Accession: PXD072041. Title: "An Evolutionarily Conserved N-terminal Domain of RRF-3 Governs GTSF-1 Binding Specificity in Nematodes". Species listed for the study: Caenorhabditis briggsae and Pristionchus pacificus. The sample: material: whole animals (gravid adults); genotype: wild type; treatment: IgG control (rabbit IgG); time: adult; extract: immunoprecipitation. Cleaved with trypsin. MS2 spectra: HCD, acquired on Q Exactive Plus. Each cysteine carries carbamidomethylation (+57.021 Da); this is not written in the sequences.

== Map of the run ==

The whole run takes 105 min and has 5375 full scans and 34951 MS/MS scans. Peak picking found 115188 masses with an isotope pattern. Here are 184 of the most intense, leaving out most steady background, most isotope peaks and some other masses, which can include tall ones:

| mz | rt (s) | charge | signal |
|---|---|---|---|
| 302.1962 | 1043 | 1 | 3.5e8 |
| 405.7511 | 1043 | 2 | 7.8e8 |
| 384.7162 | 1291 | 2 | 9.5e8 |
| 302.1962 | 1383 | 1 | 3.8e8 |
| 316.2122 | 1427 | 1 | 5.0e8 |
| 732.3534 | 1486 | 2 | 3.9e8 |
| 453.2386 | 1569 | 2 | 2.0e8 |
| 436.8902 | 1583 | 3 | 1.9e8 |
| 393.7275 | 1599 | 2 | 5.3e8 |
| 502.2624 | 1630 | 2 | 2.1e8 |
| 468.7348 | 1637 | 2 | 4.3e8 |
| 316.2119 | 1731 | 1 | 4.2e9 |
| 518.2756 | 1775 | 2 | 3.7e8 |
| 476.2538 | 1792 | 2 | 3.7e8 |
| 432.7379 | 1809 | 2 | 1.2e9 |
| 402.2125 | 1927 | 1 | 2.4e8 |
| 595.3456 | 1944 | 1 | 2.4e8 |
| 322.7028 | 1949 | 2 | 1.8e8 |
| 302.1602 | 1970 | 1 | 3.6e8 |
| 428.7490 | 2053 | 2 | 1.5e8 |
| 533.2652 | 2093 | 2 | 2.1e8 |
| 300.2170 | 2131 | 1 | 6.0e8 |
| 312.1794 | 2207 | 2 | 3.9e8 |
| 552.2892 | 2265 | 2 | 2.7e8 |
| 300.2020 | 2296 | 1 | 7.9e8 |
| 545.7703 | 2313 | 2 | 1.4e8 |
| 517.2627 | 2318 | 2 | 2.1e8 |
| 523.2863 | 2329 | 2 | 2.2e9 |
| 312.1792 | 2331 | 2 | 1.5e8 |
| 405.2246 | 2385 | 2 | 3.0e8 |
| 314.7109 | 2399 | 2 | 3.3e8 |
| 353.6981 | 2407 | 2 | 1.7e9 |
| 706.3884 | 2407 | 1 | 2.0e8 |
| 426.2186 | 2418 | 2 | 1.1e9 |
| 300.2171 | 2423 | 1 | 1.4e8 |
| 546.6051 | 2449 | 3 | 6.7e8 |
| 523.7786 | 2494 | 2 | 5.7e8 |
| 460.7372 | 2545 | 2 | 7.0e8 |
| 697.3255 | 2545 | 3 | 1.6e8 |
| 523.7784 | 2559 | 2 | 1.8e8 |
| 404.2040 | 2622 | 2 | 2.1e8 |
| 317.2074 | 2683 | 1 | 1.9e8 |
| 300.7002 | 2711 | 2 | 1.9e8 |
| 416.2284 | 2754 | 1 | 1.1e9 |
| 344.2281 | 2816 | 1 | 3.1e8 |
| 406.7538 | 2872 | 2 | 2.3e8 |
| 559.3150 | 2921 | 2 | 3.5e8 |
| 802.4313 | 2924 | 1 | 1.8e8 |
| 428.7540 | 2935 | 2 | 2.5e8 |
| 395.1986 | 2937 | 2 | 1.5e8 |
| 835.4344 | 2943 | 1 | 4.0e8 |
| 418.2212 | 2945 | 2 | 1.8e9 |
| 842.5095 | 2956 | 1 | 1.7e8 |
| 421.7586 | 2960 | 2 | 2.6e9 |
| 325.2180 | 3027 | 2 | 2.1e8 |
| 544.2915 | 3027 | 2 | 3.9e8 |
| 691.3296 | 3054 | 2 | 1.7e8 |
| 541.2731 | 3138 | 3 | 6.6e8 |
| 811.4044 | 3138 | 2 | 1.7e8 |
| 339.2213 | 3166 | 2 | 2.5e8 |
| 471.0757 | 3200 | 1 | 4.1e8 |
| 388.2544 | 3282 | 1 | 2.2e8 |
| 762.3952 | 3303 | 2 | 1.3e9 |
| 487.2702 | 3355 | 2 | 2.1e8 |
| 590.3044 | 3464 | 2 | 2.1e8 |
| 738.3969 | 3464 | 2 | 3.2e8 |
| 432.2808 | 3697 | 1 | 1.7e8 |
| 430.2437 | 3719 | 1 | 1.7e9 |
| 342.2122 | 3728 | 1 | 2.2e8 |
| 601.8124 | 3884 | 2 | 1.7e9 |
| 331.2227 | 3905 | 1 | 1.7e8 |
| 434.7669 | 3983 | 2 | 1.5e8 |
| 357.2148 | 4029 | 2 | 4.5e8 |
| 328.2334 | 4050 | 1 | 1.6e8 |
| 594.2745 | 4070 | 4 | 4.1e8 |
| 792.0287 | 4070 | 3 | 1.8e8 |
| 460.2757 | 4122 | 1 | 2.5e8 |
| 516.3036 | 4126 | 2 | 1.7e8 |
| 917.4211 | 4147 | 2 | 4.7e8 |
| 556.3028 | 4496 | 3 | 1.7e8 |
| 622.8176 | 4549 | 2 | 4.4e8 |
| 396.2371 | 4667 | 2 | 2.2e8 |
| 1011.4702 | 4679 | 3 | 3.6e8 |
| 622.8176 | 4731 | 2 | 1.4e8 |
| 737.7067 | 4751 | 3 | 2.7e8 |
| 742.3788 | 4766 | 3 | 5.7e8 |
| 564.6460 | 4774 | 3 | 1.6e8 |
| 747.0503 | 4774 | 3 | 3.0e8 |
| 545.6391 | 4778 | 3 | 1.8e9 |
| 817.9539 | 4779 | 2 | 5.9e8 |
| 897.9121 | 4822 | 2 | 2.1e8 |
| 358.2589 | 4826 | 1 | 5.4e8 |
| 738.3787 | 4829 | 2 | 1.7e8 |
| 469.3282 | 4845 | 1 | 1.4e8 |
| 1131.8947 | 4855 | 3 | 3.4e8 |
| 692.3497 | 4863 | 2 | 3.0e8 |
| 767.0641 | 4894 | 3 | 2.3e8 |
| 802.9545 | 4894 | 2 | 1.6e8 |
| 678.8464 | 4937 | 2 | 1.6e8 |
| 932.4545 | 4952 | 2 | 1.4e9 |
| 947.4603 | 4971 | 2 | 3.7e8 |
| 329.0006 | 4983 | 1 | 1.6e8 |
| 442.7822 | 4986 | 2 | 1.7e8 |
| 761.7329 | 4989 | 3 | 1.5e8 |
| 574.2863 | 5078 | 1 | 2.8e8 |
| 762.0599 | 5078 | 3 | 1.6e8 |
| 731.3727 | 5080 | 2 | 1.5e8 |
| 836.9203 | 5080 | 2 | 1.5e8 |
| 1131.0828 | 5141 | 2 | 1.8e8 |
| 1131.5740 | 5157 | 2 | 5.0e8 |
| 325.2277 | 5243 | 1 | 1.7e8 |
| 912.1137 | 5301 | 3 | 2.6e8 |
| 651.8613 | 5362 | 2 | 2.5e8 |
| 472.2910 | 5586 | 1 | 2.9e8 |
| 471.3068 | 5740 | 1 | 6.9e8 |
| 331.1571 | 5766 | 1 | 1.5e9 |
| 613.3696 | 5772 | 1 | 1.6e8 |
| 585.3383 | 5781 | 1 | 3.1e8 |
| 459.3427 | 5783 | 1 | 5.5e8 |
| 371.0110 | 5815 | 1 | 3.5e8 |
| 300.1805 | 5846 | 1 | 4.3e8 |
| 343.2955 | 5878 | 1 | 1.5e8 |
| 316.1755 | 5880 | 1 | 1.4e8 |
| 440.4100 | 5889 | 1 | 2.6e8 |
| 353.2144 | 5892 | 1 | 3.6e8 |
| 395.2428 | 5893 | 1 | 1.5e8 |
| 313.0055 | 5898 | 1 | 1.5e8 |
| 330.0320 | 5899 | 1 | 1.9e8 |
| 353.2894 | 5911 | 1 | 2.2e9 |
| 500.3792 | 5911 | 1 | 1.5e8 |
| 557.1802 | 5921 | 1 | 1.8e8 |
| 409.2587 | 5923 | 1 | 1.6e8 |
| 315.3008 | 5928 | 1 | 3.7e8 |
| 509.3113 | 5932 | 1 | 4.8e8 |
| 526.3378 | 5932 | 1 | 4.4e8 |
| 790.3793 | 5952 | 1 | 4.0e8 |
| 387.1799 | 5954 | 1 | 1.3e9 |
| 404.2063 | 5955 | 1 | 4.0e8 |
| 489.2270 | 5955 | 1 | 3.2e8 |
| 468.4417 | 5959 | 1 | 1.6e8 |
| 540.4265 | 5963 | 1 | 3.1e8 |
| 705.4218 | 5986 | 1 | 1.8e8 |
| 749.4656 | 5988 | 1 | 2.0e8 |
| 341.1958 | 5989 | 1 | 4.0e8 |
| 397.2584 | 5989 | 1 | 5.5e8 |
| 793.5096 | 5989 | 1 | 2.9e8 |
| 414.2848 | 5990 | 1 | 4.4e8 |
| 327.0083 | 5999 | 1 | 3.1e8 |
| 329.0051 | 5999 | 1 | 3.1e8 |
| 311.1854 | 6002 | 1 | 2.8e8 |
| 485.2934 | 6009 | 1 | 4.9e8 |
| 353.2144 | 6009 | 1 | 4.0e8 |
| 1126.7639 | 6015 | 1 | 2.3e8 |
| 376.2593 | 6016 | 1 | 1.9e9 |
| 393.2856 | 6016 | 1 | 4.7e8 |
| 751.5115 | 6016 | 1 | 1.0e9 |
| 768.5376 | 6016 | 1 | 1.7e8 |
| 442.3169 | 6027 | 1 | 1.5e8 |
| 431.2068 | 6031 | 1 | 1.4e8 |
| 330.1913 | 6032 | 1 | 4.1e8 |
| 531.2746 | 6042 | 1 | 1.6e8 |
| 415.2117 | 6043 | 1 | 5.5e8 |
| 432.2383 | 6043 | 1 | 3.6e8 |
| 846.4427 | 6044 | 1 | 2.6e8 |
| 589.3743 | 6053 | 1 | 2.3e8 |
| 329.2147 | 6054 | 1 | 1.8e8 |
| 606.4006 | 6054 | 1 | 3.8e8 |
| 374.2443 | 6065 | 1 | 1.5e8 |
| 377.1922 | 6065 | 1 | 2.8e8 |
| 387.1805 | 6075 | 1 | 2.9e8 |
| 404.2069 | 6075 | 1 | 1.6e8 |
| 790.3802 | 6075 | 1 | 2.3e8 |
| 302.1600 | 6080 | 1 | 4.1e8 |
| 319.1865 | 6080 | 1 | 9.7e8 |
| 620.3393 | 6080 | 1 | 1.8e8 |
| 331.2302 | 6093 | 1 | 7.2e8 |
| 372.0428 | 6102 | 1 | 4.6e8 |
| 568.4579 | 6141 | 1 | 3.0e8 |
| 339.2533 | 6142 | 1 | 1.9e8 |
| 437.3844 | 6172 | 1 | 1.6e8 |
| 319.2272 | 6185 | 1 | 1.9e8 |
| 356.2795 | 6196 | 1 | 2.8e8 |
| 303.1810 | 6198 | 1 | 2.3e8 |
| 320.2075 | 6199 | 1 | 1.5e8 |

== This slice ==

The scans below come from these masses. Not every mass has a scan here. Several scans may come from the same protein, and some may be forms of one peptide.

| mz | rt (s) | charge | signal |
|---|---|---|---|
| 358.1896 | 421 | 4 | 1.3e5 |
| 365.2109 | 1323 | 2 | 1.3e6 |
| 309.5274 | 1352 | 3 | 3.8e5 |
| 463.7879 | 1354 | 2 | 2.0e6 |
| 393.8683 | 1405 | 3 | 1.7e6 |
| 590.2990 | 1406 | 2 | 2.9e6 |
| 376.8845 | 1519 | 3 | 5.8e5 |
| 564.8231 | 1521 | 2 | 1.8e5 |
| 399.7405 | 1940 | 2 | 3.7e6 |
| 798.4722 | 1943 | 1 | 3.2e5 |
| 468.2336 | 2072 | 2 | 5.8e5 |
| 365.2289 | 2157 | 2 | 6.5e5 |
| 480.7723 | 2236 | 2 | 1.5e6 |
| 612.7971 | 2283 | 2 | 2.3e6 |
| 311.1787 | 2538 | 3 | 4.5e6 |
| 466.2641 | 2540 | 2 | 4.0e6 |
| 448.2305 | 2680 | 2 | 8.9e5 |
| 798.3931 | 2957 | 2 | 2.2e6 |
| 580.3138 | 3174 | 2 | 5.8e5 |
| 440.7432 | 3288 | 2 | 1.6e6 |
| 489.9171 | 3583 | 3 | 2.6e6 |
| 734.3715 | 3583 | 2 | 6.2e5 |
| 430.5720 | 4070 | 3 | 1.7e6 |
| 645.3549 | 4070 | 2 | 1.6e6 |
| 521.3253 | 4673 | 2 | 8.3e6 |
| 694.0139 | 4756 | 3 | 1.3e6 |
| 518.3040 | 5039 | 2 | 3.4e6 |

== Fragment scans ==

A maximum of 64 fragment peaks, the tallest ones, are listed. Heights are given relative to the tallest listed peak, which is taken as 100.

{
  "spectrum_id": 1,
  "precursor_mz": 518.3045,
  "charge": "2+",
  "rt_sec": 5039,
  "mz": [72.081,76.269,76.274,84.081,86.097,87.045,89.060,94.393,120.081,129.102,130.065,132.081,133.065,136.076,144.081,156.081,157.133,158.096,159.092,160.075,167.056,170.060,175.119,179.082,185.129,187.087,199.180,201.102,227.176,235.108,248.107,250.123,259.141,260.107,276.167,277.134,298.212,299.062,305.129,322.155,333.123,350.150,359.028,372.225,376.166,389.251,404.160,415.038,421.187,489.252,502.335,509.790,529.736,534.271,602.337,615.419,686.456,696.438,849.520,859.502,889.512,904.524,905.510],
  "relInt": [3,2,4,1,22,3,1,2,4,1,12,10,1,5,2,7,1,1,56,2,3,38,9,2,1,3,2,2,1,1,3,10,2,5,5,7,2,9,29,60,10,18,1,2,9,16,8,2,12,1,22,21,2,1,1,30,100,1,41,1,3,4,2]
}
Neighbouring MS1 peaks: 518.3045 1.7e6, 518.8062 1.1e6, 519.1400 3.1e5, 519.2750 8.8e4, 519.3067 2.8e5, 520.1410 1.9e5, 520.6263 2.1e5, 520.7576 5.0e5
Marked peaks: L/I immonium (86.097), Y immonium (136.076), internal AL-CO (157.133), W immonium (159.092), y1 (175.119), internal AL (185.129), internal LI-CO (199.180), internal LI (227.176), internal YA (235.108), y2-NH3 (259.141), y2 (276.167), internal ALI (298.212), a2 (322.155), b2 (350.150), y3-NH3 (372.225), y3 (389.251), b3 (421.187), y4 (502.335), p-NH3^2 (509.790), b4 (534.271), y5 (615.419), y6 (686.456), y7 (849.520)
Top hit: WYALILTR
Assignment confidence: 99%
Alternatives: none
Protein: Tetratricopeptide repeat-containing protein (WBGene00118401, A0A2A6CA70, Pristionchus pacificus)

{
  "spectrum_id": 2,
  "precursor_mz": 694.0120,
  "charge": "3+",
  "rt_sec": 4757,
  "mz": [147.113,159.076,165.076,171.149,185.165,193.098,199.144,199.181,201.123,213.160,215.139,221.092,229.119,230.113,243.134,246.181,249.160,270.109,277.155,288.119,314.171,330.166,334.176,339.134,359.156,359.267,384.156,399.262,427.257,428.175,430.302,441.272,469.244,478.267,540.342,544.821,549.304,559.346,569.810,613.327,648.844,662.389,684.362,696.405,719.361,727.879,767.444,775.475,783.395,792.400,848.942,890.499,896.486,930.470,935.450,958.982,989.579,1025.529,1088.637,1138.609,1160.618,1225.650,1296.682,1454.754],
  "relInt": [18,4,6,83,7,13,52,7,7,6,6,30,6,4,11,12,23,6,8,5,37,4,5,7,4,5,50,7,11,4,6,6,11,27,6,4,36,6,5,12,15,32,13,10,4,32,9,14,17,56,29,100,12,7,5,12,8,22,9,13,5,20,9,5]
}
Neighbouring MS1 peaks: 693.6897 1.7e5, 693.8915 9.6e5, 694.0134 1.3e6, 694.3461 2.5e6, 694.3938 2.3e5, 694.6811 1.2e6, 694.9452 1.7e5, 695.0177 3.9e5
Marked peaks: y1 (147.113), internal SA (159.076), internal LV-CO (185.165), a2 (193.098), internal SL (201.123), internal LV (213.160), internal IE-CO (215.139), b2 (221.092), internal SAA (230.113), internal IE (243.134), y2 (246.181), internal YI-CO (249.160), internal ESA-H2O (270.109), internal YI (277.155), internal ESA (288.119), internal EAL (314.171), internal IES (330.166), internal GYI (334.176), internal ESAA (359.156), y3 (359.267), b3 (384.156), y4 (430.302), y5 (559.346), y10^2 (569.810), y11^2 (613.327), y12^2 (648.844), y13^2 (684.362), y6 (696.405), y14-NH3^2 (719.361), y14^2 (727.879), y7 (767.444), y15-H2O^2 (783.395), y15^2 (792.400), y16^2 (848.942), y8 (896.486), y17^2 (930.470), y18^2 (958.982), y9 (1025.529), y10 (1138.609), y11 (1225.650), y12 (1296.682), y14 (1454.754)
Top hit: YGYIESAASLEEAHEALVK
Assignment confidence: 99%
Alternatives: none
Protein: Tetratricopeptide repeat-containing protein (WBGene00118401, A0A2A6CA70, Pristionchus pacificus)

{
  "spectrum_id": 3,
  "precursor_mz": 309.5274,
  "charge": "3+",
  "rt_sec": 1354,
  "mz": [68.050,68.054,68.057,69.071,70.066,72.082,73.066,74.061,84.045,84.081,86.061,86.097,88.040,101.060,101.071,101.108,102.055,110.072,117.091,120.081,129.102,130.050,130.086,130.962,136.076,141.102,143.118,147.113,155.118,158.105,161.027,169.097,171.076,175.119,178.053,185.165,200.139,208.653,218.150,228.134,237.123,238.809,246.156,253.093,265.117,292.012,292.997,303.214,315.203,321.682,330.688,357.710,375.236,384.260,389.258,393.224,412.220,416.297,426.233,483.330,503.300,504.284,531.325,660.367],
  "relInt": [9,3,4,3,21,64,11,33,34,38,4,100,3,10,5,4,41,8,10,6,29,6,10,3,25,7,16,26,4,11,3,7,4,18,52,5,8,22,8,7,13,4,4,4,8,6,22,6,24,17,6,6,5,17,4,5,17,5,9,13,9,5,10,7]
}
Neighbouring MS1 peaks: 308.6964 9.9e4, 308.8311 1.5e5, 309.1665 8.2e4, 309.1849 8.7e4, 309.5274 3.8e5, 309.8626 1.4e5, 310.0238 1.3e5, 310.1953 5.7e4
Marked peaks: P immonium (70.066), V immonium (72.082), y1^2 (74.061), E-H2O immonium (84.045), K-NH3 immonium (84.081), L/I immonium (86.097), a1 (101.108), E immonium (102.055), y1-H2O (129.102), y1-NH3 (130.086), y1 (147.113), y3^2 (158.105), b2 (200.139), y2 (218.150), y3 (315.203), b4 (384.260), y4-H2O (426.233), b5 (483.330)
Top hit: KALAVEPAK
Assignment confidence: 98%
Alternatives: none
Protein: Tetratricopeptide repeat-containing protein (WBGene00118401, A0A2A6CA70, Pristionchus pacificus)

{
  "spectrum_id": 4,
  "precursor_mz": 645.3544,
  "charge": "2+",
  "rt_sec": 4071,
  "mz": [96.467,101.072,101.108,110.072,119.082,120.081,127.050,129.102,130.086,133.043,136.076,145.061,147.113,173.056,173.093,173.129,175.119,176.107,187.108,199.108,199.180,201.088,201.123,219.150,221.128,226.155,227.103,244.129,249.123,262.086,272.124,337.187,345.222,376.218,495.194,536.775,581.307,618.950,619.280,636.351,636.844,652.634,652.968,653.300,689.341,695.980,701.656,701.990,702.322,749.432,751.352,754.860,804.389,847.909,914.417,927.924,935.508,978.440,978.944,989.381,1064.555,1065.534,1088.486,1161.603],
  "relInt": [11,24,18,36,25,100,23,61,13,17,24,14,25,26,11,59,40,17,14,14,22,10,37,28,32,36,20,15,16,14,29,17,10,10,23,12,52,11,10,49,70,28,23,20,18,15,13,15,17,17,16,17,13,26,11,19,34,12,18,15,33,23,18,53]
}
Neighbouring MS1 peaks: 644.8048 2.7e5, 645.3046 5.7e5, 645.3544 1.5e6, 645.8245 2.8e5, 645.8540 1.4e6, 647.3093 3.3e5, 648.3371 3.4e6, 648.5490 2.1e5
Marked peaks: Q immonium (101.072), a1 (101.108), Y immonium (136.076), y1 (175.119), b2 (226.155), b3-H2O (337.187), y3 (345.222), y9^2 (581.307), p-H2O^2 (636.351), p-NH3^2 (636.844), y6 (749.432), y7 (935.508), y8 (1064.555), y9 (1161.603)
Top hit: KPEWYQIAVR
Assignment confidence: 99%
Alternatives: none
Protein: Tetratricopeptide repeat-containing protein (WBGene00118401, A0A2A6CA70, Pristionchus pacificus)

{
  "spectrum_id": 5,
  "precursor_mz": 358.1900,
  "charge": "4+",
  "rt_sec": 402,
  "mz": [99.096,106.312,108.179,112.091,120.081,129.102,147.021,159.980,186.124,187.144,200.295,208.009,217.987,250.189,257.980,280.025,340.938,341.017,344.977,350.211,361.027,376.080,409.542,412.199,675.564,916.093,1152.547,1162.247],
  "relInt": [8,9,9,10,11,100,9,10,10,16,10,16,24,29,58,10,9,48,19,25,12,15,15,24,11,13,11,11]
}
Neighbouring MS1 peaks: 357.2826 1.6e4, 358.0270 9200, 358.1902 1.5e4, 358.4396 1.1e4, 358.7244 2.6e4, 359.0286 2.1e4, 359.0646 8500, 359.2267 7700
Marked peaks: no assignments
Top hit: unknown

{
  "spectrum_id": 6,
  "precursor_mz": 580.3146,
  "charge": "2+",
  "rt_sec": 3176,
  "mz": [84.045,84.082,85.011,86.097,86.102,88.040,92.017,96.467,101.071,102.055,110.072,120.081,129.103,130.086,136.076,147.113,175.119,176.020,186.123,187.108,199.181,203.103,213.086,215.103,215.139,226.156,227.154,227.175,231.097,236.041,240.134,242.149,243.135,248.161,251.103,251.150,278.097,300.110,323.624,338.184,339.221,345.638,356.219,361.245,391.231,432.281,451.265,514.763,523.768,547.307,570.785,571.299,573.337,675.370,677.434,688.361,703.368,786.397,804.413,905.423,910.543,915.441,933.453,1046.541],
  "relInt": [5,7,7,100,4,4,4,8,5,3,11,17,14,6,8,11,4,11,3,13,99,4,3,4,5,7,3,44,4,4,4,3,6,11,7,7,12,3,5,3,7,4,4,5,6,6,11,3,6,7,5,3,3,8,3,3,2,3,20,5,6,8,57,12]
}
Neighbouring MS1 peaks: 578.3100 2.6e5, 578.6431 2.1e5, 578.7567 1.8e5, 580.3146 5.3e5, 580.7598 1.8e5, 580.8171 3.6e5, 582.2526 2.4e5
Marked peaks: E-H2O immonium (84.045), K-NH3 immonium (84.082), L/I immonium (86.097), D immonium (88.040), Q immonium (101.071), E immonium (102.055), y1-H2O (129.103), y1-NH3 (130.086), y1 (147.113), a2 (199.181), internal LT (215.139), b2 (227.175), internal LE (243.135), y2 (248.161), y6^2 (338.184), b3 (356.219), y3 (361.245), y4 (432.281), y9-H2O^2 (514.763), y9^2 (523.768), y5 (547.307), y6 (675.370), y7-H2O (786.397), y7 (804.413), y8-H2O (915.441), y8 (933.453), y9 (1046.541)
Top hit: LLEEQDALTK
Assignment confidence: 99%
Alternatives: none
Protein: Abcf-1 (WBGene00089890, A0A2A6BFG9, Pristionchus pacificus)

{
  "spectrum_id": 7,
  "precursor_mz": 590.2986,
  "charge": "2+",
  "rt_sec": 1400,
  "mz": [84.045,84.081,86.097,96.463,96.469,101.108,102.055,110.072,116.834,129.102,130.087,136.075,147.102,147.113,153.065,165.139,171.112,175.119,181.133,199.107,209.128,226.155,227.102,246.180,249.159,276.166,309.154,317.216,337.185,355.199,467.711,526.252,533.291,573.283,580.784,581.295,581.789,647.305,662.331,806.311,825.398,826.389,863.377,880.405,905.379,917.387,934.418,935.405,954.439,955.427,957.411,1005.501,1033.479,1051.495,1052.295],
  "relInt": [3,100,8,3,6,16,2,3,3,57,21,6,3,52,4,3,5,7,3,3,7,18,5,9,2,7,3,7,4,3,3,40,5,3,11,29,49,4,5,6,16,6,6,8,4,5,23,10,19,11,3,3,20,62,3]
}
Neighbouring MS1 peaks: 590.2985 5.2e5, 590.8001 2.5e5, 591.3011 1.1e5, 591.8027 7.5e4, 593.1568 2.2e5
Marked peaks: E-H2O immonium (84.045), K-NH3 immonium (84.081), a1 (101.108), E immonium (102.055), y1-H2O (129.102), y1-NH3 (130.087), Y immonium (136.075), y1 (147.113), internal AV (171.112), internal PE-CO (199.107), b2-NH3 (209.128), b2 (226.155), internal PE (227.102), y2 (246.180), y3 (317.216), b3-H2O (337.185), b3 (355.199), b8^2 (467.711), y9^2 (526.252), y5 (533.291), p-H2O^2 (581.295), p-NH3^2 (581.789), b5 (647.305), y6 (662.331), y7 (825.398), b7 (863.377), b8-NH3 (917.387), b8 (934.418), y8 (954.439), b9 (1033.479), y9 (1051.495)
Top hit: KPEYESEAVK
Assignment confidence: 99%
Alternatives: none
Protein: Tetratricopeptide repeat-containing protein (WBGene00118401, A0A2A6CA70, Pristionchus pacificus)

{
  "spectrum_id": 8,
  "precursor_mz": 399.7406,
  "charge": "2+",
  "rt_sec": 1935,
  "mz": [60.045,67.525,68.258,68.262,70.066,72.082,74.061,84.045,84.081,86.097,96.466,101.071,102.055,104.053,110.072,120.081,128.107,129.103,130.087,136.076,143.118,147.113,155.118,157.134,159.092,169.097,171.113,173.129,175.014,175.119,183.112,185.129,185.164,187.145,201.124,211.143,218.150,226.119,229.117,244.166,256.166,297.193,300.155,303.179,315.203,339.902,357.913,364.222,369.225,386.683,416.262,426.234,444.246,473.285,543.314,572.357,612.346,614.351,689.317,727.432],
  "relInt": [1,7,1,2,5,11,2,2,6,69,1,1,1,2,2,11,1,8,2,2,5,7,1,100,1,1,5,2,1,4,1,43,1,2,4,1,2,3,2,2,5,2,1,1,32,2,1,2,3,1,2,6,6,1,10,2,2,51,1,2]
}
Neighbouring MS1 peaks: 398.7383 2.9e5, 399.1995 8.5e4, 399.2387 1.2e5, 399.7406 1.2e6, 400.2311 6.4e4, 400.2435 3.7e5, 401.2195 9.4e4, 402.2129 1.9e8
Compared with scan 3, the neutral mass is about 128.09 Da lighter. Shared peaks include that scan's y1, y2 and y3. Shifted by that mass: scan 3's b4 to 256.166 (b3 here).
Marked peaks: P immonium (70.066), V immonium (72.082), E-H2O immonium (84.045), K-NH3 immonium (84.081), L/I immonium (86.097), E immonium (102.055), y1-H2O (129.103), y1-NH3 (130.087), internal AV-CO (143.118), y1 (147.113), a2 (157.134), internal PA (169.097), internal AV (171.113), b2 (185.129), y2-NH3 (201.124), y2 (218.150), internal VE (229.117), b3 (256.166), y3-H2O (297.193), internal AVE (300.155), y3 (315.203), y7^2 (364.222), y4-H2O (426.234), y4 (444.246), y5 (543.314), y6 (614.351), y7 (727.432)
Top hit: ALAVEPAK
Assignment confidence: 99%
Alternatives: none
Protein: Tetratricopeptide repeat-containing protein (WBGene00118401, A0A2A6CA70, Pristionchus pacificus)

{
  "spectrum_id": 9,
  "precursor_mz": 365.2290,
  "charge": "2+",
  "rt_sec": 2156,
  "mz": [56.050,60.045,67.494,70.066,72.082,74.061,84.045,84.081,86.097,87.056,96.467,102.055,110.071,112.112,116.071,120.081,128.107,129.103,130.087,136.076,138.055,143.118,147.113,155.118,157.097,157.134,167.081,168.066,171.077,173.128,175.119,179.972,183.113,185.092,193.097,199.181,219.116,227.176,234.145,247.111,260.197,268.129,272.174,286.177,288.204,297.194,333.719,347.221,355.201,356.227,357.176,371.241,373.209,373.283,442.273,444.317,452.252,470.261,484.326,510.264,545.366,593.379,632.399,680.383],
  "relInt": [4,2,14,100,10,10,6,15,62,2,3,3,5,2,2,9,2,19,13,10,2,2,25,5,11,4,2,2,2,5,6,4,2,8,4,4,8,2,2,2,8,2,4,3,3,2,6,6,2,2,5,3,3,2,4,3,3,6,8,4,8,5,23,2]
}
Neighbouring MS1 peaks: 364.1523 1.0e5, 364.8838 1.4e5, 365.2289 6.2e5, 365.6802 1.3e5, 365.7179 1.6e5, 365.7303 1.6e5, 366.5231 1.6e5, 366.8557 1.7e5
Marked peaks: S immonium (60.045), P immonium (70.066), T immonium (74.061), K-NH3 immonium (84.081), L/I immonium (86.097), y1-H2O (129.103), y1-NH3 (130.087), y1 (147.113), a2 (157.097), b2-H2O (167.081), b2 (185.092), internal LL-CO (199.181), internal LL (227.176), y2 (260.197), b3-H2O (268.129), internal TAL (286.177), p-H2O^2 (356.227), b4 (357.176), internal STAL (373.209), y3 (373.283), y4 (444.317), b5-H2O (452.252), b5 (470.261), y5 (545.366), y6 (632.399)
Top hit: PSTALLK
Assignment confidence: 50%
Alternatives: PSTAIIK [50%]
Protein: Uncharacterized protein (WBGene00274911, A0A2A6CWY7, Pristionchus pacificus)

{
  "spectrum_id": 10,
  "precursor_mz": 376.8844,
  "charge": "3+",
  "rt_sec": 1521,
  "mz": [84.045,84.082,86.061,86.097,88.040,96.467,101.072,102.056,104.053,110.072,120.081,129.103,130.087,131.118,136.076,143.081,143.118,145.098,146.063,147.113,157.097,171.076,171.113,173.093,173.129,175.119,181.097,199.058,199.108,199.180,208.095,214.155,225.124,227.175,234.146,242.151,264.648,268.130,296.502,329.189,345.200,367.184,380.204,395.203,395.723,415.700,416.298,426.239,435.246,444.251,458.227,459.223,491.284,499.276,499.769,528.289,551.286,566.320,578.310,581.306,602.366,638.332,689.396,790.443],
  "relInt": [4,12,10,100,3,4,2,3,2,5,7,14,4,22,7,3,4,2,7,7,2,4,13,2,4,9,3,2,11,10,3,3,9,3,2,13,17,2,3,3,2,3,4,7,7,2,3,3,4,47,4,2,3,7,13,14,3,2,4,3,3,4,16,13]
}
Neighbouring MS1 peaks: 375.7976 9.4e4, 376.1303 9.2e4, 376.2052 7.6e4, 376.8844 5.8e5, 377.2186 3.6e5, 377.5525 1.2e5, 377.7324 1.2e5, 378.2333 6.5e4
Marked peaks: E-H2O immonium (84.045), K-NH3 immonium (84.082), L/I immonium (86.097), Q immonium (101.072), E immonium (102.056), y1-H2O (129.103), y1-NH3 (130.087), y1 (147.113), internal PT-CO (171.113), internal PT-H2O (181.097), internal PT (199.108), a2 (214.155), b2-NH3 (225.124), b2 (242.151), y8^3 (296.502), y6^2 (345.200), y7^2 (395.723), y3 (416.298), y8-H2O^2 (435.246), y8^2 (444.251), y9-H2O^2 (499.276), y9-NH3^2 (499.769), y5 (602.366), y6 (689.396), y7 (790.443)
Top hit: IQPTSGELRK
Assignment confidence: 99%
Alternatives: none
Protein: Abcf-1 (WBGene00089890, A0A2A6BFG9, Pristionchus pacificus)

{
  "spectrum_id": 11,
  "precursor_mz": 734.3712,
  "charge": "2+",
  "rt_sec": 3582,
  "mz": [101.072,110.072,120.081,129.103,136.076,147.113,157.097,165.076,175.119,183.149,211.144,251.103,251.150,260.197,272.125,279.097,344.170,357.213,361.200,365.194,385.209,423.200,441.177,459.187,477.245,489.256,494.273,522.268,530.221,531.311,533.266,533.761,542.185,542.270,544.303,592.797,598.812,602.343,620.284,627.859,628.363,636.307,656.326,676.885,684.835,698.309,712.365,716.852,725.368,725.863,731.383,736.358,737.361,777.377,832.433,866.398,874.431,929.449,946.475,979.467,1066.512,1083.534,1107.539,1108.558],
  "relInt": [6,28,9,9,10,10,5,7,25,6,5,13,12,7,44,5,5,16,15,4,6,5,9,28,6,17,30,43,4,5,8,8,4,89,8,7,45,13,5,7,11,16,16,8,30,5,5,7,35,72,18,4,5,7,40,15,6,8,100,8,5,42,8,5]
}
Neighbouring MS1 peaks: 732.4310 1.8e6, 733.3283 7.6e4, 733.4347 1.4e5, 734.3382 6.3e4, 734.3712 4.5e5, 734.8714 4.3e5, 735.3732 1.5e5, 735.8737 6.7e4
Marked peaks: Q immonium (101.072), H immonium (110.072), a2 (129.103), b2 (157.097), y1 (175.119), internal LH (251.150), b3 (272.125), y2-NH3 (344.170), a4 (357.213), y2 (361.200), internal LHN (365.194), b4 (385.209), internal GDLH (423.200), y3 (489.256), a5 (494.273), b5 (522.268), y8-H2O^2 (533.266), y8-NH3^2 (533.761), y8^2 (542.270), y9^2 (598.812), y4 (602.343), b6 (636.307), y10^2 (656.326), y11^2 (684.835), p-H2O^2 (725.368), p-NH3^2 (725.863), y5 (731.383), b7 (737.361), y6 (832.433), b8 (866.398), y7-NH3 (929.449), y7 (946.475), y8-NH3 (1066.512), y8 (1083.534), b10 (1107.539)
Top hit: VGDLHNTEIQWR
Assignment confidence: 99%
Alternatives: none
Protein: Tetratricopeptide repeat-containing protein (WBGene00118401, A0A2A6CA70, Pristionchus pacificus)

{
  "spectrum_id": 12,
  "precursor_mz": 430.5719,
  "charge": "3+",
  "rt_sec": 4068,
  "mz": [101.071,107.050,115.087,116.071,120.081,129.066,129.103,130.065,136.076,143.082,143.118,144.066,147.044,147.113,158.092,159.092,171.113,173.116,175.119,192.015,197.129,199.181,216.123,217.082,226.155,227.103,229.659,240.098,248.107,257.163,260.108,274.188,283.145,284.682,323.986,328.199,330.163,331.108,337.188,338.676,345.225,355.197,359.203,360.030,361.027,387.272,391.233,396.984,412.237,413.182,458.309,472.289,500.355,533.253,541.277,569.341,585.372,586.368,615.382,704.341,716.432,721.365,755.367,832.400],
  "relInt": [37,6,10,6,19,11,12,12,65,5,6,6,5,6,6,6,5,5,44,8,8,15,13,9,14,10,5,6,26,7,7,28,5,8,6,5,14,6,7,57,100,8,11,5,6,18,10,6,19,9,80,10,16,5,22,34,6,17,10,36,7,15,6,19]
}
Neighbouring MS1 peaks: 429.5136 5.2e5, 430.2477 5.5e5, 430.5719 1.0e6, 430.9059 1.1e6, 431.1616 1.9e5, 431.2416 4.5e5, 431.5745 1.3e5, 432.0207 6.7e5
The same neutral mass as scan 4, at another charge and at about the same time. Shared peaks include scan 4's b2, y1 and y3.
Marked peaks: Q immonium (101.071), Y immonium (136.076), internal AV-CO (143.118), y1-NH3 (158.092), W immonium (159.092), internal AV (171.113), y3^2 (173.116), y1 (175.119), b2 (226.155), internal PE (227.103), y4^2 (229.659), y2-NH3 (257.163), y2 (274.188), y3-NH3 (328.199), b3-H2O (337.188), y3 (345.225), b3 (355.197), internal PEW (413.182), y4 (458.309), b4 (541.277), y5-NH3 (569.341), y5 (586.368), b5 (704.341), b6 (832.400)
Top hit: KPEWYQIAVR
Assignment confidence: 99%
Alternatives: none
Protein: Tetratricopeptide repeat-containing protein (WBGene00118401, A0A2A6CA70, Pristionchus pacificus)

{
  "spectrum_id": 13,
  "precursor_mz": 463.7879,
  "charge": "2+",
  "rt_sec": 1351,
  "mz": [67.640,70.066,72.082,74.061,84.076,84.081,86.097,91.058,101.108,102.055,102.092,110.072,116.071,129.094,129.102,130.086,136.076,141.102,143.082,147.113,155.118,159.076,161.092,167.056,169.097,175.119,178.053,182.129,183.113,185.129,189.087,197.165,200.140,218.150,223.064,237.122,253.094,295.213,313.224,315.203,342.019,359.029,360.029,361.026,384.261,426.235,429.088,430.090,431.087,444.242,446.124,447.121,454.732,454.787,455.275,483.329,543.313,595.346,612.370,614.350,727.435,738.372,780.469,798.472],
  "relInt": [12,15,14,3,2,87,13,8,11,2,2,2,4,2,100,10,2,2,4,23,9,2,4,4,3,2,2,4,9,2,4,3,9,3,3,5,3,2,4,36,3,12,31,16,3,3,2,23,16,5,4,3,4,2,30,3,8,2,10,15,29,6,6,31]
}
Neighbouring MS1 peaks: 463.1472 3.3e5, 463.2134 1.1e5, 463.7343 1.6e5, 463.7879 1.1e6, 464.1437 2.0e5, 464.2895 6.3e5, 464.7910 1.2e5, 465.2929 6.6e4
Same neutral mass as scan 3, in a different charge state and at about the same time. Shared peaks include that scan's b2, b4, b5, y1, y2 and y3.
Marked peaks: P immonium (70.066), V immonium (72.082), K-NH3 immonium (84.081), L/I immonium (86.097), a1 (101.108), E immonium (102.055), y1-H2O (129.102), y1-NH3 (130.086), internal PA-CO (141.102), y1 (147.113), internal PA (169.097), b2-H2O (182.129), b2-NH3 (183.113), internal AL (185.129), b2 (200.140), y2 (218.150), b3-H2O (295.213), b3 (313.224), y3 (315.203), b4 (384.261), y4-H2O (426.235), y4 (444.242), p-NH3^2 (455.275), b5 (483.329), y5 (543.313), b6-NH3 (595.346), b6 (612.370), y6 (614.350), y7 (727.435), b8 (780.469), y8 (798.472)
Top hit: KALAVEPAK
Assignment confidence: 99%
Alternatives: none
Protein: Tetratricopeptide repeat-containing protein (WBGene00118401, A0A2A6CA70, Pristionchus pacificus)

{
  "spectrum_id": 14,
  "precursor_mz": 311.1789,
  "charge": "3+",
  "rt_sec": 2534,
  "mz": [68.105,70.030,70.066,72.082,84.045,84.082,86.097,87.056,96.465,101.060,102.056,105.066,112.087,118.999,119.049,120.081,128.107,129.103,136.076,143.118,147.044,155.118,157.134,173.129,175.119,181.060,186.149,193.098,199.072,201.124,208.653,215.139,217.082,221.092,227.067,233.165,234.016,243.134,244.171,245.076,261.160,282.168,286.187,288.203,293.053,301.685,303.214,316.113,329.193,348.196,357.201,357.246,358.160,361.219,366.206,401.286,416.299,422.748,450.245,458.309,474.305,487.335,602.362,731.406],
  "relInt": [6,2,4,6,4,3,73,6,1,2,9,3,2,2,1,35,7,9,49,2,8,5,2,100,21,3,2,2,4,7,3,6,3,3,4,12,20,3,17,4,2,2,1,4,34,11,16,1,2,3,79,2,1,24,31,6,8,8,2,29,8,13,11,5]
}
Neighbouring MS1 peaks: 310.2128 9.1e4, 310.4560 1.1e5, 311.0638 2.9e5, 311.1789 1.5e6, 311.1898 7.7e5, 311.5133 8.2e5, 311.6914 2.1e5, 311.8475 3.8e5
Marked peaks: E-H2O immonium (84.045), K-NH3 immonium (84.082), L/I immonium (86.097), E immonium (102.056), R-NH3 immonium (112.087), a2 (173.129), y1 (175.119), b2 (201.124), y3^2 (208.653), internal IE-CO (215.139), internal ED-CO (217.082), internal ED-H2O (227.067), internal IE (243.134), y4^2 (244.171), internal ED (245.076), y7^3 (282.168), y2-NH3 (286.187), y5^2 (301.685), y2 (303.214), internal EDA (316.113), y6-H2O^2 (357.201), internal IED (358.160), y6^2 (366.206), y3 (416.299), y7^2 (422.748), y4 (487.335), y5 (602.362), y6 (731.406)
Top hit: SIEDALKR
Assignment confidence: 99%
Alternatives: none
Protein: Tetratricopeptide repeat-containing protein (WBGene00118401, A0A2A6CA70, Pristionchus pacificus)

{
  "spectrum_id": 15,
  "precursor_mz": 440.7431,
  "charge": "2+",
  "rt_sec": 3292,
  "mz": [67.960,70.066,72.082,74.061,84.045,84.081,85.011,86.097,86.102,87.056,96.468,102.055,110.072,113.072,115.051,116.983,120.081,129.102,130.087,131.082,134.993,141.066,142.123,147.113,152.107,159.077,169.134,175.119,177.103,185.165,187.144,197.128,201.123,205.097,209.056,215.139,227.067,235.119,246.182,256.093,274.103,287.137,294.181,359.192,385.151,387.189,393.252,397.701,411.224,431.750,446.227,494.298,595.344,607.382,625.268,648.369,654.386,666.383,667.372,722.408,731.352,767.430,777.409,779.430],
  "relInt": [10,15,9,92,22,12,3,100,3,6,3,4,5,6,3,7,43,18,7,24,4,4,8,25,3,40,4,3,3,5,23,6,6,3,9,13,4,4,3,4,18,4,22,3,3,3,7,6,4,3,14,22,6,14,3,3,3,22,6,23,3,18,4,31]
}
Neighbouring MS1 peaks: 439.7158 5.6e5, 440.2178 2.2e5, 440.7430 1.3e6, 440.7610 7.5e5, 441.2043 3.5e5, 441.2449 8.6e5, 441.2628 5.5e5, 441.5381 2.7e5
Marked peaks: V immonium (72.082), a1 (74.061), K-NH3 immonium (84.081), L/I immonium (86.097), F immonium (120.081), y1-H2O (129.102), y1-NH3 (130.087), a2 (131.082), b2-H2O (141.066), y1 (147.113), b2 (159.077), internal IT-CO (187.144), internal IT-H2O (197.128), internal TV (201.123), internal IT (215.139), b3-H2O (256.093), b3 (274.103), y2 (294.181), a4 (359.192), b4 (387.189), y3 (393.252), y4 (494.298), y5 (607.382), y6 (722.408), y7 (779.430)
Top hit: TGDITVFK
Assignment confidence: 99%
Alternatives: none
Protein: Signal peptidase complex catalytic subunit SEC11 (WBGene00305986, A0A8R1V671, Pristionchus pacificus)

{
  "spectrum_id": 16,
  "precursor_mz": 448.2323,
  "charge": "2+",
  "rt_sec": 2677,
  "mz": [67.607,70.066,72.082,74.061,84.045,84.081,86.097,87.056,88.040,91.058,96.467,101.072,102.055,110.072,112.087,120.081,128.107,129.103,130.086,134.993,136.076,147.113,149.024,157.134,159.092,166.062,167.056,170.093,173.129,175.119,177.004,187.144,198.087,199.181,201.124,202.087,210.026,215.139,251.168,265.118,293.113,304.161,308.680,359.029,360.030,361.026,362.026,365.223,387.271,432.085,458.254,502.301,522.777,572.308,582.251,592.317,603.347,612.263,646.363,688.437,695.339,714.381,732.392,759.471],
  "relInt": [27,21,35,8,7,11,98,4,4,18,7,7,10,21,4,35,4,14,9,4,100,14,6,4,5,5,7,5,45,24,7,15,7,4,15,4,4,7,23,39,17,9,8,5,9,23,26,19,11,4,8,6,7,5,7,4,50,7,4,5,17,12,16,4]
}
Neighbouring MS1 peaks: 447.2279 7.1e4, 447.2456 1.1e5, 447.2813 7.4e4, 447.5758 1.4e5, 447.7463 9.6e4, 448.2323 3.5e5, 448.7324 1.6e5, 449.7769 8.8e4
Marked peaks: V immonium (72.082), T immonium (74.061), E-H2O immonium (84.045), L/I immonium (86.097), D immonium (88.040), E immonium (102.055), R-NH3 immonium (112.087), Y immonium (136.076), y1 (175.119), a2 (265.118), b2 (293.113), y3 (387.271), y4 (502.301), y5 (603.347), y6-H2O (714.381), y6 (732.392)
Top hit: YETDVLR
Assignment confidence: 75%
Alternatives: none
Protein: Hedgehog receptor (WBGene00111043, A0A2A6C8G8, Pristionchus pacificus), if the peptide is right

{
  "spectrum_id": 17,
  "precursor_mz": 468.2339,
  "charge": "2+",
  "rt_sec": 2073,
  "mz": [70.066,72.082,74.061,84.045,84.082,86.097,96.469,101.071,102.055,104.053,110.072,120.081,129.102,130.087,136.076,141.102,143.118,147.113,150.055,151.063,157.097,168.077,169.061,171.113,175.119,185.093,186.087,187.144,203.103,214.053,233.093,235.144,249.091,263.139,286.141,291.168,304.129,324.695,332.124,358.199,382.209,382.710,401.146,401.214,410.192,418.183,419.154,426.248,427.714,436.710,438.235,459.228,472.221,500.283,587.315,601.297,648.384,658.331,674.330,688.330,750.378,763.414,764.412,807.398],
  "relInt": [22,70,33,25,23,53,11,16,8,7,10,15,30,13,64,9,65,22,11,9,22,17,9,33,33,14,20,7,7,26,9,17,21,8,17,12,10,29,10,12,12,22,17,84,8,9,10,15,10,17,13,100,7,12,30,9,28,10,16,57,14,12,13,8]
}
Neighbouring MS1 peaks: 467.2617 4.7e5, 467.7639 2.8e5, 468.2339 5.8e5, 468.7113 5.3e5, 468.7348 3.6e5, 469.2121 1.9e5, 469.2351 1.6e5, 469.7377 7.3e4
Marked peaks: P immonium (70.066), V immonium (72.082), E-H2O immonium (84.045), a1 (101.071), E immonium (102.055), Y immonium (136.076), b2-H2O (168.077), b2-NH3 (169.061), y1 (175.119), b2 (186.087), b3-NH3 (332.124), y3 (401.214), b4-NH3 (419.154), p-H2O^2 (459.228), y4 (500.283), y5 (587.315), y6 (750.378), y7 (807.398)
Top hit: QGYSVPER
Assignment confidence: 99%
Alternatives: none
Protein: Hedgehog receptor (WBGene00111043, A0A2A6C8G8, Pristionchus pacificus)
Probable second peptide in the scan: TM(+15.99)SYFGSK/2 at m/z 468.71, with y1 (147.113), b2 (249.091), y3 (291.168), y4 (438.235), y5 (601.297), y6 (688.330)

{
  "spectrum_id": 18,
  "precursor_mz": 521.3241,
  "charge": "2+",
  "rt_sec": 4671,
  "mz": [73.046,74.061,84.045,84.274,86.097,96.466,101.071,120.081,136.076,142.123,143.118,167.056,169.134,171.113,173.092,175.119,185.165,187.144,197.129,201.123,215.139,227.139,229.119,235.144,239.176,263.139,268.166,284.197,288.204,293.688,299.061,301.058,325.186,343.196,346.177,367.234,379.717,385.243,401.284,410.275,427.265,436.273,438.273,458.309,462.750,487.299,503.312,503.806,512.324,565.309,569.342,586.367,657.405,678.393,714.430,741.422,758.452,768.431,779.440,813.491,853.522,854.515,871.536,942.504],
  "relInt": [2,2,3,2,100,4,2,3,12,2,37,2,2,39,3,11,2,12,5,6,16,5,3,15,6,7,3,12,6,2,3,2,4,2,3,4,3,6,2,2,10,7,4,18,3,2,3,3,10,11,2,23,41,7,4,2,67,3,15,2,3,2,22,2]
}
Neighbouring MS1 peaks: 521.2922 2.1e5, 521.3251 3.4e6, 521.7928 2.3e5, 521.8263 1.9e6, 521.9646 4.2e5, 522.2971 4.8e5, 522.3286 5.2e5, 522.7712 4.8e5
Marked peaks: no assignments
Top hit: no peptide assigned

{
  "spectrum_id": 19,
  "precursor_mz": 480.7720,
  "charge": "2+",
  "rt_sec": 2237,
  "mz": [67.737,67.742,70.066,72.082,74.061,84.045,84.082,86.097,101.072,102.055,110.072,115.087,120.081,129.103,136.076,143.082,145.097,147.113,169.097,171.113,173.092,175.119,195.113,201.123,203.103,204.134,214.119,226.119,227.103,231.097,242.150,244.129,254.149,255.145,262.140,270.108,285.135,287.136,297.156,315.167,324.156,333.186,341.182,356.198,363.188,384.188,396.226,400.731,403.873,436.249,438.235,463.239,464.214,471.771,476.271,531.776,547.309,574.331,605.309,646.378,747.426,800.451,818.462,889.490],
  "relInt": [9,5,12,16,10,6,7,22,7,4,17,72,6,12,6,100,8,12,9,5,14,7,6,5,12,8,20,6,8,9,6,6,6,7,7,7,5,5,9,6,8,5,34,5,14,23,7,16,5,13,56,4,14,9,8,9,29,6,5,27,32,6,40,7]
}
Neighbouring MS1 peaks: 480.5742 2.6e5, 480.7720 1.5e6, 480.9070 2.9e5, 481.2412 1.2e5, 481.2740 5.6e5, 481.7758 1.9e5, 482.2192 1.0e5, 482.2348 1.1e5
Marked peaks: V immonium (72.082), T immonium (74.061), K-NH3 immonium (84.082), L/I immonium (86.097), a2 (115.087), y1-H2O (129.103), b2 (143.082), internal AT-CO (145.097), y1 (147.113), internal VA (171.113), internal AT (173.092), internal TV (201.123), b3 (214.119), y2-H2O (244.129), y2 (262.140), b4-H2O (297.156), b4 (315.167), y3 (363.188), b5-H2O (396.226), y8-H2O^2 (400.731), y9-H2O^2 (436.249), p-H2O^2 (471.771), y4 (476.271), y5 (547.309), y6 (646.378), y7 (747.426), y8-H2O (800.451), y8 (818.462)
Top hit: AAATVALTDK
Assignment confidence: 99%
Alternatives: none
Protein: Tetratricopeptide repeat-containing protein (WBGene00118401, A0A2A6CA70, Pristionchus pacificus)

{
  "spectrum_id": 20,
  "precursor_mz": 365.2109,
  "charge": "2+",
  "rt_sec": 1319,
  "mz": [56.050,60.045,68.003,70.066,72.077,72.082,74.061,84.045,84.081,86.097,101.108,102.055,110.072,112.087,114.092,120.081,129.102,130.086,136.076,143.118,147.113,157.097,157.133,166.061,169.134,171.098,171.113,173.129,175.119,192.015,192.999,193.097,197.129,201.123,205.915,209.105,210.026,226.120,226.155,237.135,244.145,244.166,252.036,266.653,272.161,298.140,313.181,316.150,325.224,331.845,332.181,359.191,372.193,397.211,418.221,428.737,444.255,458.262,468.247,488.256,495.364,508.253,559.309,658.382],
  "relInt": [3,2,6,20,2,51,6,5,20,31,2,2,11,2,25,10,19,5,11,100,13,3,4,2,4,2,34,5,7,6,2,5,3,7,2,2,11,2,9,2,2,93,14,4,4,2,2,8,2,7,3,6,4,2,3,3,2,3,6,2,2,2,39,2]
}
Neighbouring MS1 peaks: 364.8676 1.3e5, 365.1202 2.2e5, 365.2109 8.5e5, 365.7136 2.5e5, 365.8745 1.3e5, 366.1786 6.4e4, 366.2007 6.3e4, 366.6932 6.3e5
Marked peaks: P immonium (70.066), V immonium (72.082), T immonium (74.061), K-NH3 immonium (84.081), K immonium (101.108), y1-H2O (129.102), y1-NH3 (130.086), a2 (143.118), y1 (147.113), b2 (171.113), internal VT-CO (173.129), internal VT (201.123), y2-H2O (226.155), y2 (244.166), b3 (272.161), internal TVD-H2O (298.140), internal TVD (316.150), y3 (359.191), y4 (458.262), b5-H2O (468.247), y5 (559.309), y6 (658.382)
Top hit: AVTVDPK
Assignment confidence: 99%
Alternatives: none
Protein: Tetratricopeptide repeat-containing protein (WBGene00118401, A0A2A6CA70, Pristionchus pacificus)

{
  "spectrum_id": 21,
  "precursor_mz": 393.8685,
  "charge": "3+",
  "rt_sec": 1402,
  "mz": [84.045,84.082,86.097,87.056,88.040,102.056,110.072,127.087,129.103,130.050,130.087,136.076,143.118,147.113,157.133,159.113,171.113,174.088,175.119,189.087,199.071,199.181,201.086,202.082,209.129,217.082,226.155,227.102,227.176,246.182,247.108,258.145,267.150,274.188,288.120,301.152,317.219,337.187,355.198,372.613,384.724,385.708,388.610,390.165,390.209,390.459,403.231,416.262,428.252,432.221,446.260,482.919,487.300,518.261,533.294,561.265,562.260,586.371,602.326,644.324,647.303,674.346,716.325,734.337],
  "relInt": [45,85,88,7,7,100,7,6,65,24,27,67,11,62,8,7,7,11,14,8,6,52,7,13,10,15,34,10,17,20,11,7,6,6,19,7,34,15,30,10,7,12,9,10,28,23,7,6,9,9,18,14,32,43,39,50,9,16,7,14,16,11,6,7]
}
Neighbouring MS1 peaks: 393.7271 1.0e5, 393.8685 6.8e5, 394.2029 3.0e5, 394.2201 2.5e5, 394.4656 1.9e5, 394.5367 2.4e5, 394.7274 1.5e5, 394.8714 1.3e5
Same neutral mass as scan 7, in a different charge state and at about the same time. Shared peaks include that scan's b2, b3, b5, y1, y2, y3 and y5.
Marked peaks: E-H2O immonium (84.045), K-NH3 immonium (84.082), E immonium (102.056), y1-H2O (129.103), y1-NH3 (130.087), Y immonium (136.076), y1 (147.113), y3^2 (159.113), b2-NH3 (209.129), b2 (226.155), y2 (246.182), y5-H2O^2 (258.145), y5^2 (267.150), internal SEA (288.120), y3 (317.219), b3-H2O (337.187), b3 (355.198), internal PEY (390.165), y4-H2O (428.252), y4 (446.260), b4 (518.261), y5 (533.294), y6-H2O (644.324), b5 (647.303), b6-H2O (716.325), b6 (734.337)
Top hit: KPEYESEAVK
Assignment confidence: 99%
Alternatives: none
Protein: Tetratricopeptide repeat-containing protein (WBGene00118401, A0A2A6CA70, Pristionchus pacificus)

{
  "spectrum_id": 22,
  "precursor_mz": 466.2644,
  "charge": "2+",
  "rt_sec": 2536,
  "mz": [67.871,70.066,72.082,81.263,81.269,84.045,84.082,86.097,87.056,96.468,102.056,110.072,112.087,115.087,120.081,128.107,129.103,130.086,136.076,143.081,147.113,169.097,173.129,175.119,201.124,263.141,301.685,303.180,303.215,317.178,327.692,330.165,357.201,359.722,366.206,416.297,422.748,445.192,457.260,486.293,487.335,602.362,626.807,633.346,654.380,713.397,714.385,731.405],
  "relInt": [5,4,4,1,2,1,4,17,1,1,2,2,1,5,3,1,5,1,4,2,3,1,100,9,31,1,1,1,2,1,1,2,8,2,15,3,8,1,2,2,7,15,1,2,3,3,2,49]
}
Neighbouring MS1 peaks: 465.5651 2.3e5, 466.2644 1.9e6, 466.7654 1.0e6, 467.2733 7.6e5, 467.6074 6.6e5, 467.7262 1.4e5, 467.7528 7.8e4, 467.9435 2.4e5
The same neutral mass as scan 14, at another charge and at about the same time. Recurring here: that scan's y2, y3, y4, y5, y5^2, y6, y6^2 and y7^2.
Marked peaks: E-H2O immonium (84.045), K-NH3 immonium (84.082), L/I immonium (86.097), E immonium (102.056), R-NH3 immonium (112.087), a2 (173.129), y1 (175.119), b2 (201.124), y5^2 (301.685), y2 (303.215), b3 (330.165), y6-H2O^2 (357.201), y6^2 (366.206), y3 (416.297), y7^2 (422.748), b4 (445.192), p-H2O^2 (457.260), y4 (487.335), y5 (602.362), y6-H2O (713.397), y6-NH3 (714.385), y6 (731.405)
Top hit: SIEDALKR
Assignment confidence: 99%
Alternatives: none
Protein: Tetratricopeptide repeat-containing protein (WBGene00118401, A0A2A6CA70, Pristionchus pacificus)

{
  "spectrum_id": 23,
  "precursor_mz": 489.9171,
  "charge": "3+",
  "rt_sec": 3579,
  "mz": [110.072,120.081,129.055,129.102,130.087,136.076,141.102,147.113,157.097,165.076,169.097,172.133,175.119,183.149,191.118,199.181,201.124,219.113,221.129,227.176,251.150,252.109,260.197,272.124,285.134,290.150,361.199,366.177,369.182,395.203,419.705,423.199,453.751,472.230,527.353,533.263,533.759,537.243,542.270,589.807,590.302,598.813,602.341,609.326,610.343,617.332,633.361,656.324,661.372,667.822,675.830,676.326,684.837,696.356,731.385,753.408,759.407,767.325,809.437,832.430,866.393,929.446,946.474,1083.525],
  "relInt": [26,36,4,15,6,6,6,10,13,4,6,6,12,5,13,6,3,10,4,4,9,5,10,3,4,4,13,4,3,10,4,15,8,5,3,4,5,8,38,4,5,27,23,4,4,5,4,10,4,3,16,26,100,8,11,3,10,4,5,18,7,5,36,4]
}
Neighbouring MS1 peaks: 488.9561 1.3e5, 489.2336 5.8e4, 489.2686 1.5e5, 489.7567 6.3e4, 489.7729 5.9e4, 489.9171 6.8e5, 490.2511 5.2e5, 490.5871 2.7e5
Same neutral mass as scan 11, in a different charge state and at about the same time. Shared peaks include that scan's y5, y6, y7, y8, y8^2, y9^2, y10^2 and y11^2.
Marked peaks: H immonium (110.072), a2 (129.102), b2 (157.097), y1 (175.119), internal LH (251.150), internal HN (252.109), b3 (272.124), y2 (361.199), internal DLH (366.177), b7^2 (369.182), internal GDLH (423.199), y3-NH3 (472.230), y8-H2O^2 (533.263), y8-NH3^2 (533.759), y8^2 (542.270), y9-H2O^2 (589.807), y9-NH3^2 (590.302), y9^2 (598.813), y4 (602.341), y10^2 (656.324), y11-H2O^2 (675.830), y11-NH3^2 (676.326), y11^2 (684.837), y5 (731.385), y6 (832.430), b8 (866.393), y7-NH3 (929.446), y7 (946.474), y8 (1083.525)
Top hit: VGDLHNTEIQWR
Assignment confidence: 99%
Alternatives: none
Protein: Tetratricopeptide repeat-containing protein (WBGene00118401, A0A2A6CA70, Pristionchus pacificus)

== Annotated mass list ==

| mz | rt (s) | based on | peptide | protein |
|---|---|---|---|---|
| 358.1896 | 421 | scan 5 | unassigned | - |
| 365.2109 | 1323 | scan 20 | AVTVDPK | Tetratricopeptide repeat-containing protein (A0A2A6CA70) |
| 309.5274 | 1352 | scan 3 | KALAVEPAK | Tetratricopeptide repeat-containing protein (A0A2A6CA70) |
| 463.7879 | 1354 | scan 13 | KALAVEPAK | Tetratricopeptide repeat-containing protein (A0A2A6CA70) |
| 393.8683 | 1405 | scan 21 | KPEYESEAVK | Tetratricopeptide repeat-containing protein (A0A2A6CA70) |
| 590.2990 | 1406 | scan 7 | KPEYESEAVK | Tetratricopeptide repeat-containing protein (A0A2A6CA70) |
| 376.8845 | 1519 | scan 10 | IQPTSGELRK | Abcf-1 (A0A2A6BFG9) |
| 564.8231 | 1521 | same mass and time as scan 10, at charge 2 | IQPTSGELRK | Abcf-1 (A0A2A6BFG9) |
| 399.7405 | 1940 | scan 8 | ALAVEPAK | Tetratricopeptide repeat-containing protein (A0A2A6CA70) |
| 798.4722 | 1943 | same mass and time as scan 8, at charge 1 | ALAVEPAK | Tetratricopeptide repeat-containing protein (A0A2A6CA70) |
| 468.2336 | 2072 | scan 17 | QGYSVPER | Hedgehog receptor (A0A2A6C8G8) |
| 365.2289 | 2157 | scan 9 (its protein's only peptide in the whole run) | PSTALLK (I or L uncertain) | Uncharacterized protein (A0A2A6CWY7) (rests on one peptide) |
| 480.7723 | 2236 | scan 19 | AAATVALTDK | Tetratricopeptide repeat-containing protein (A0A2A6CA70) |
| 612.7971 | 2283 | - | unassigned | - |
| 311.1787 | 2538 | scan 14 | SIEDALKR | Tetratricopeptide repeat-containing protein (A0A2A6CA70) |
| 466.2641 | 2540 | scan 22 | SIEDALKR | Tetratricopeptide repeat-containing protein (A0A2A6CA70) |
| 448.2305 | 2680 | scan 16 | YETDVLR (uncertain) | Hedgehog receptor (A0A2A6C8G8), if the peptide is right |
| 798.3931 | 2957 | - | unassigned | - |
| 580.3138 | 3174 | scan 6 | LLEEQDALTK | Abcf-1 (A0A2A6BFG9) |
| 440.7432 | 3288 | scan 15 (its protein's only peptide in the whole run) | TGDITVFK | Signal peptidase complex catalytic subunit SEC11 (A0A8R1V671) (rests on one peptide) |
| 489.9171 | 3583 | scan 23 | VGDLHNTEIQWR | Tetratricopeptide repeat-containing protein (A0A2A6CA70) |
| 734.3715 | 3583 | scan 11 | VGDLHNTEIQWR | Tetratricopeptide repeat-containing protein (A0A2A6CA70) |
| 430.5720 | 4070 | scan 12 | KPEWYQIAVR | Tetratricopeptide repeat-containing protein (A0A2A6CA70) |
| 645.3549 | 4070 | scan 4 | KPEWYQIAVR | Tetratricopeptide repeat-containing protein (A0A2A6CA70) |
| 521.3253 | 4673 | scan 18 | unassigned | - |
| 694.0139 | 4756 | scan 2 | YGYIESAASLEEAHEALVK | Tetratricopeptide repeat-containing protein (A0A2A6CA70) |
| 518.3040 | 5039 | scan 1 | WYALILTR | Tetratricopeptide repeat-containing protein (A0A2A6CA70) |

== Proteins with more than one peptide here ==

- Scans 1, 2, 3, 4, 7, 8, 11, 12, 13, 14, 19, 20, 21, 22 and 23: 10 peptides of Tetratricopeptide repeat-containing protein (WBGene00118401, A0A2A6CA70, Pristionchus pacificus). These scans cover residues 149-158, 163-180, 184-214, 245-253, 261-268, 275-284 and 289-295 of its 394 residues.
- Scans 6 and 10: 2 peptides of Abcf-1 (WBGene00089890, A0A2A6BFG9, Pristionchus pacificus). These scans cover residues 183-192 and 475-484 of its 639 residues.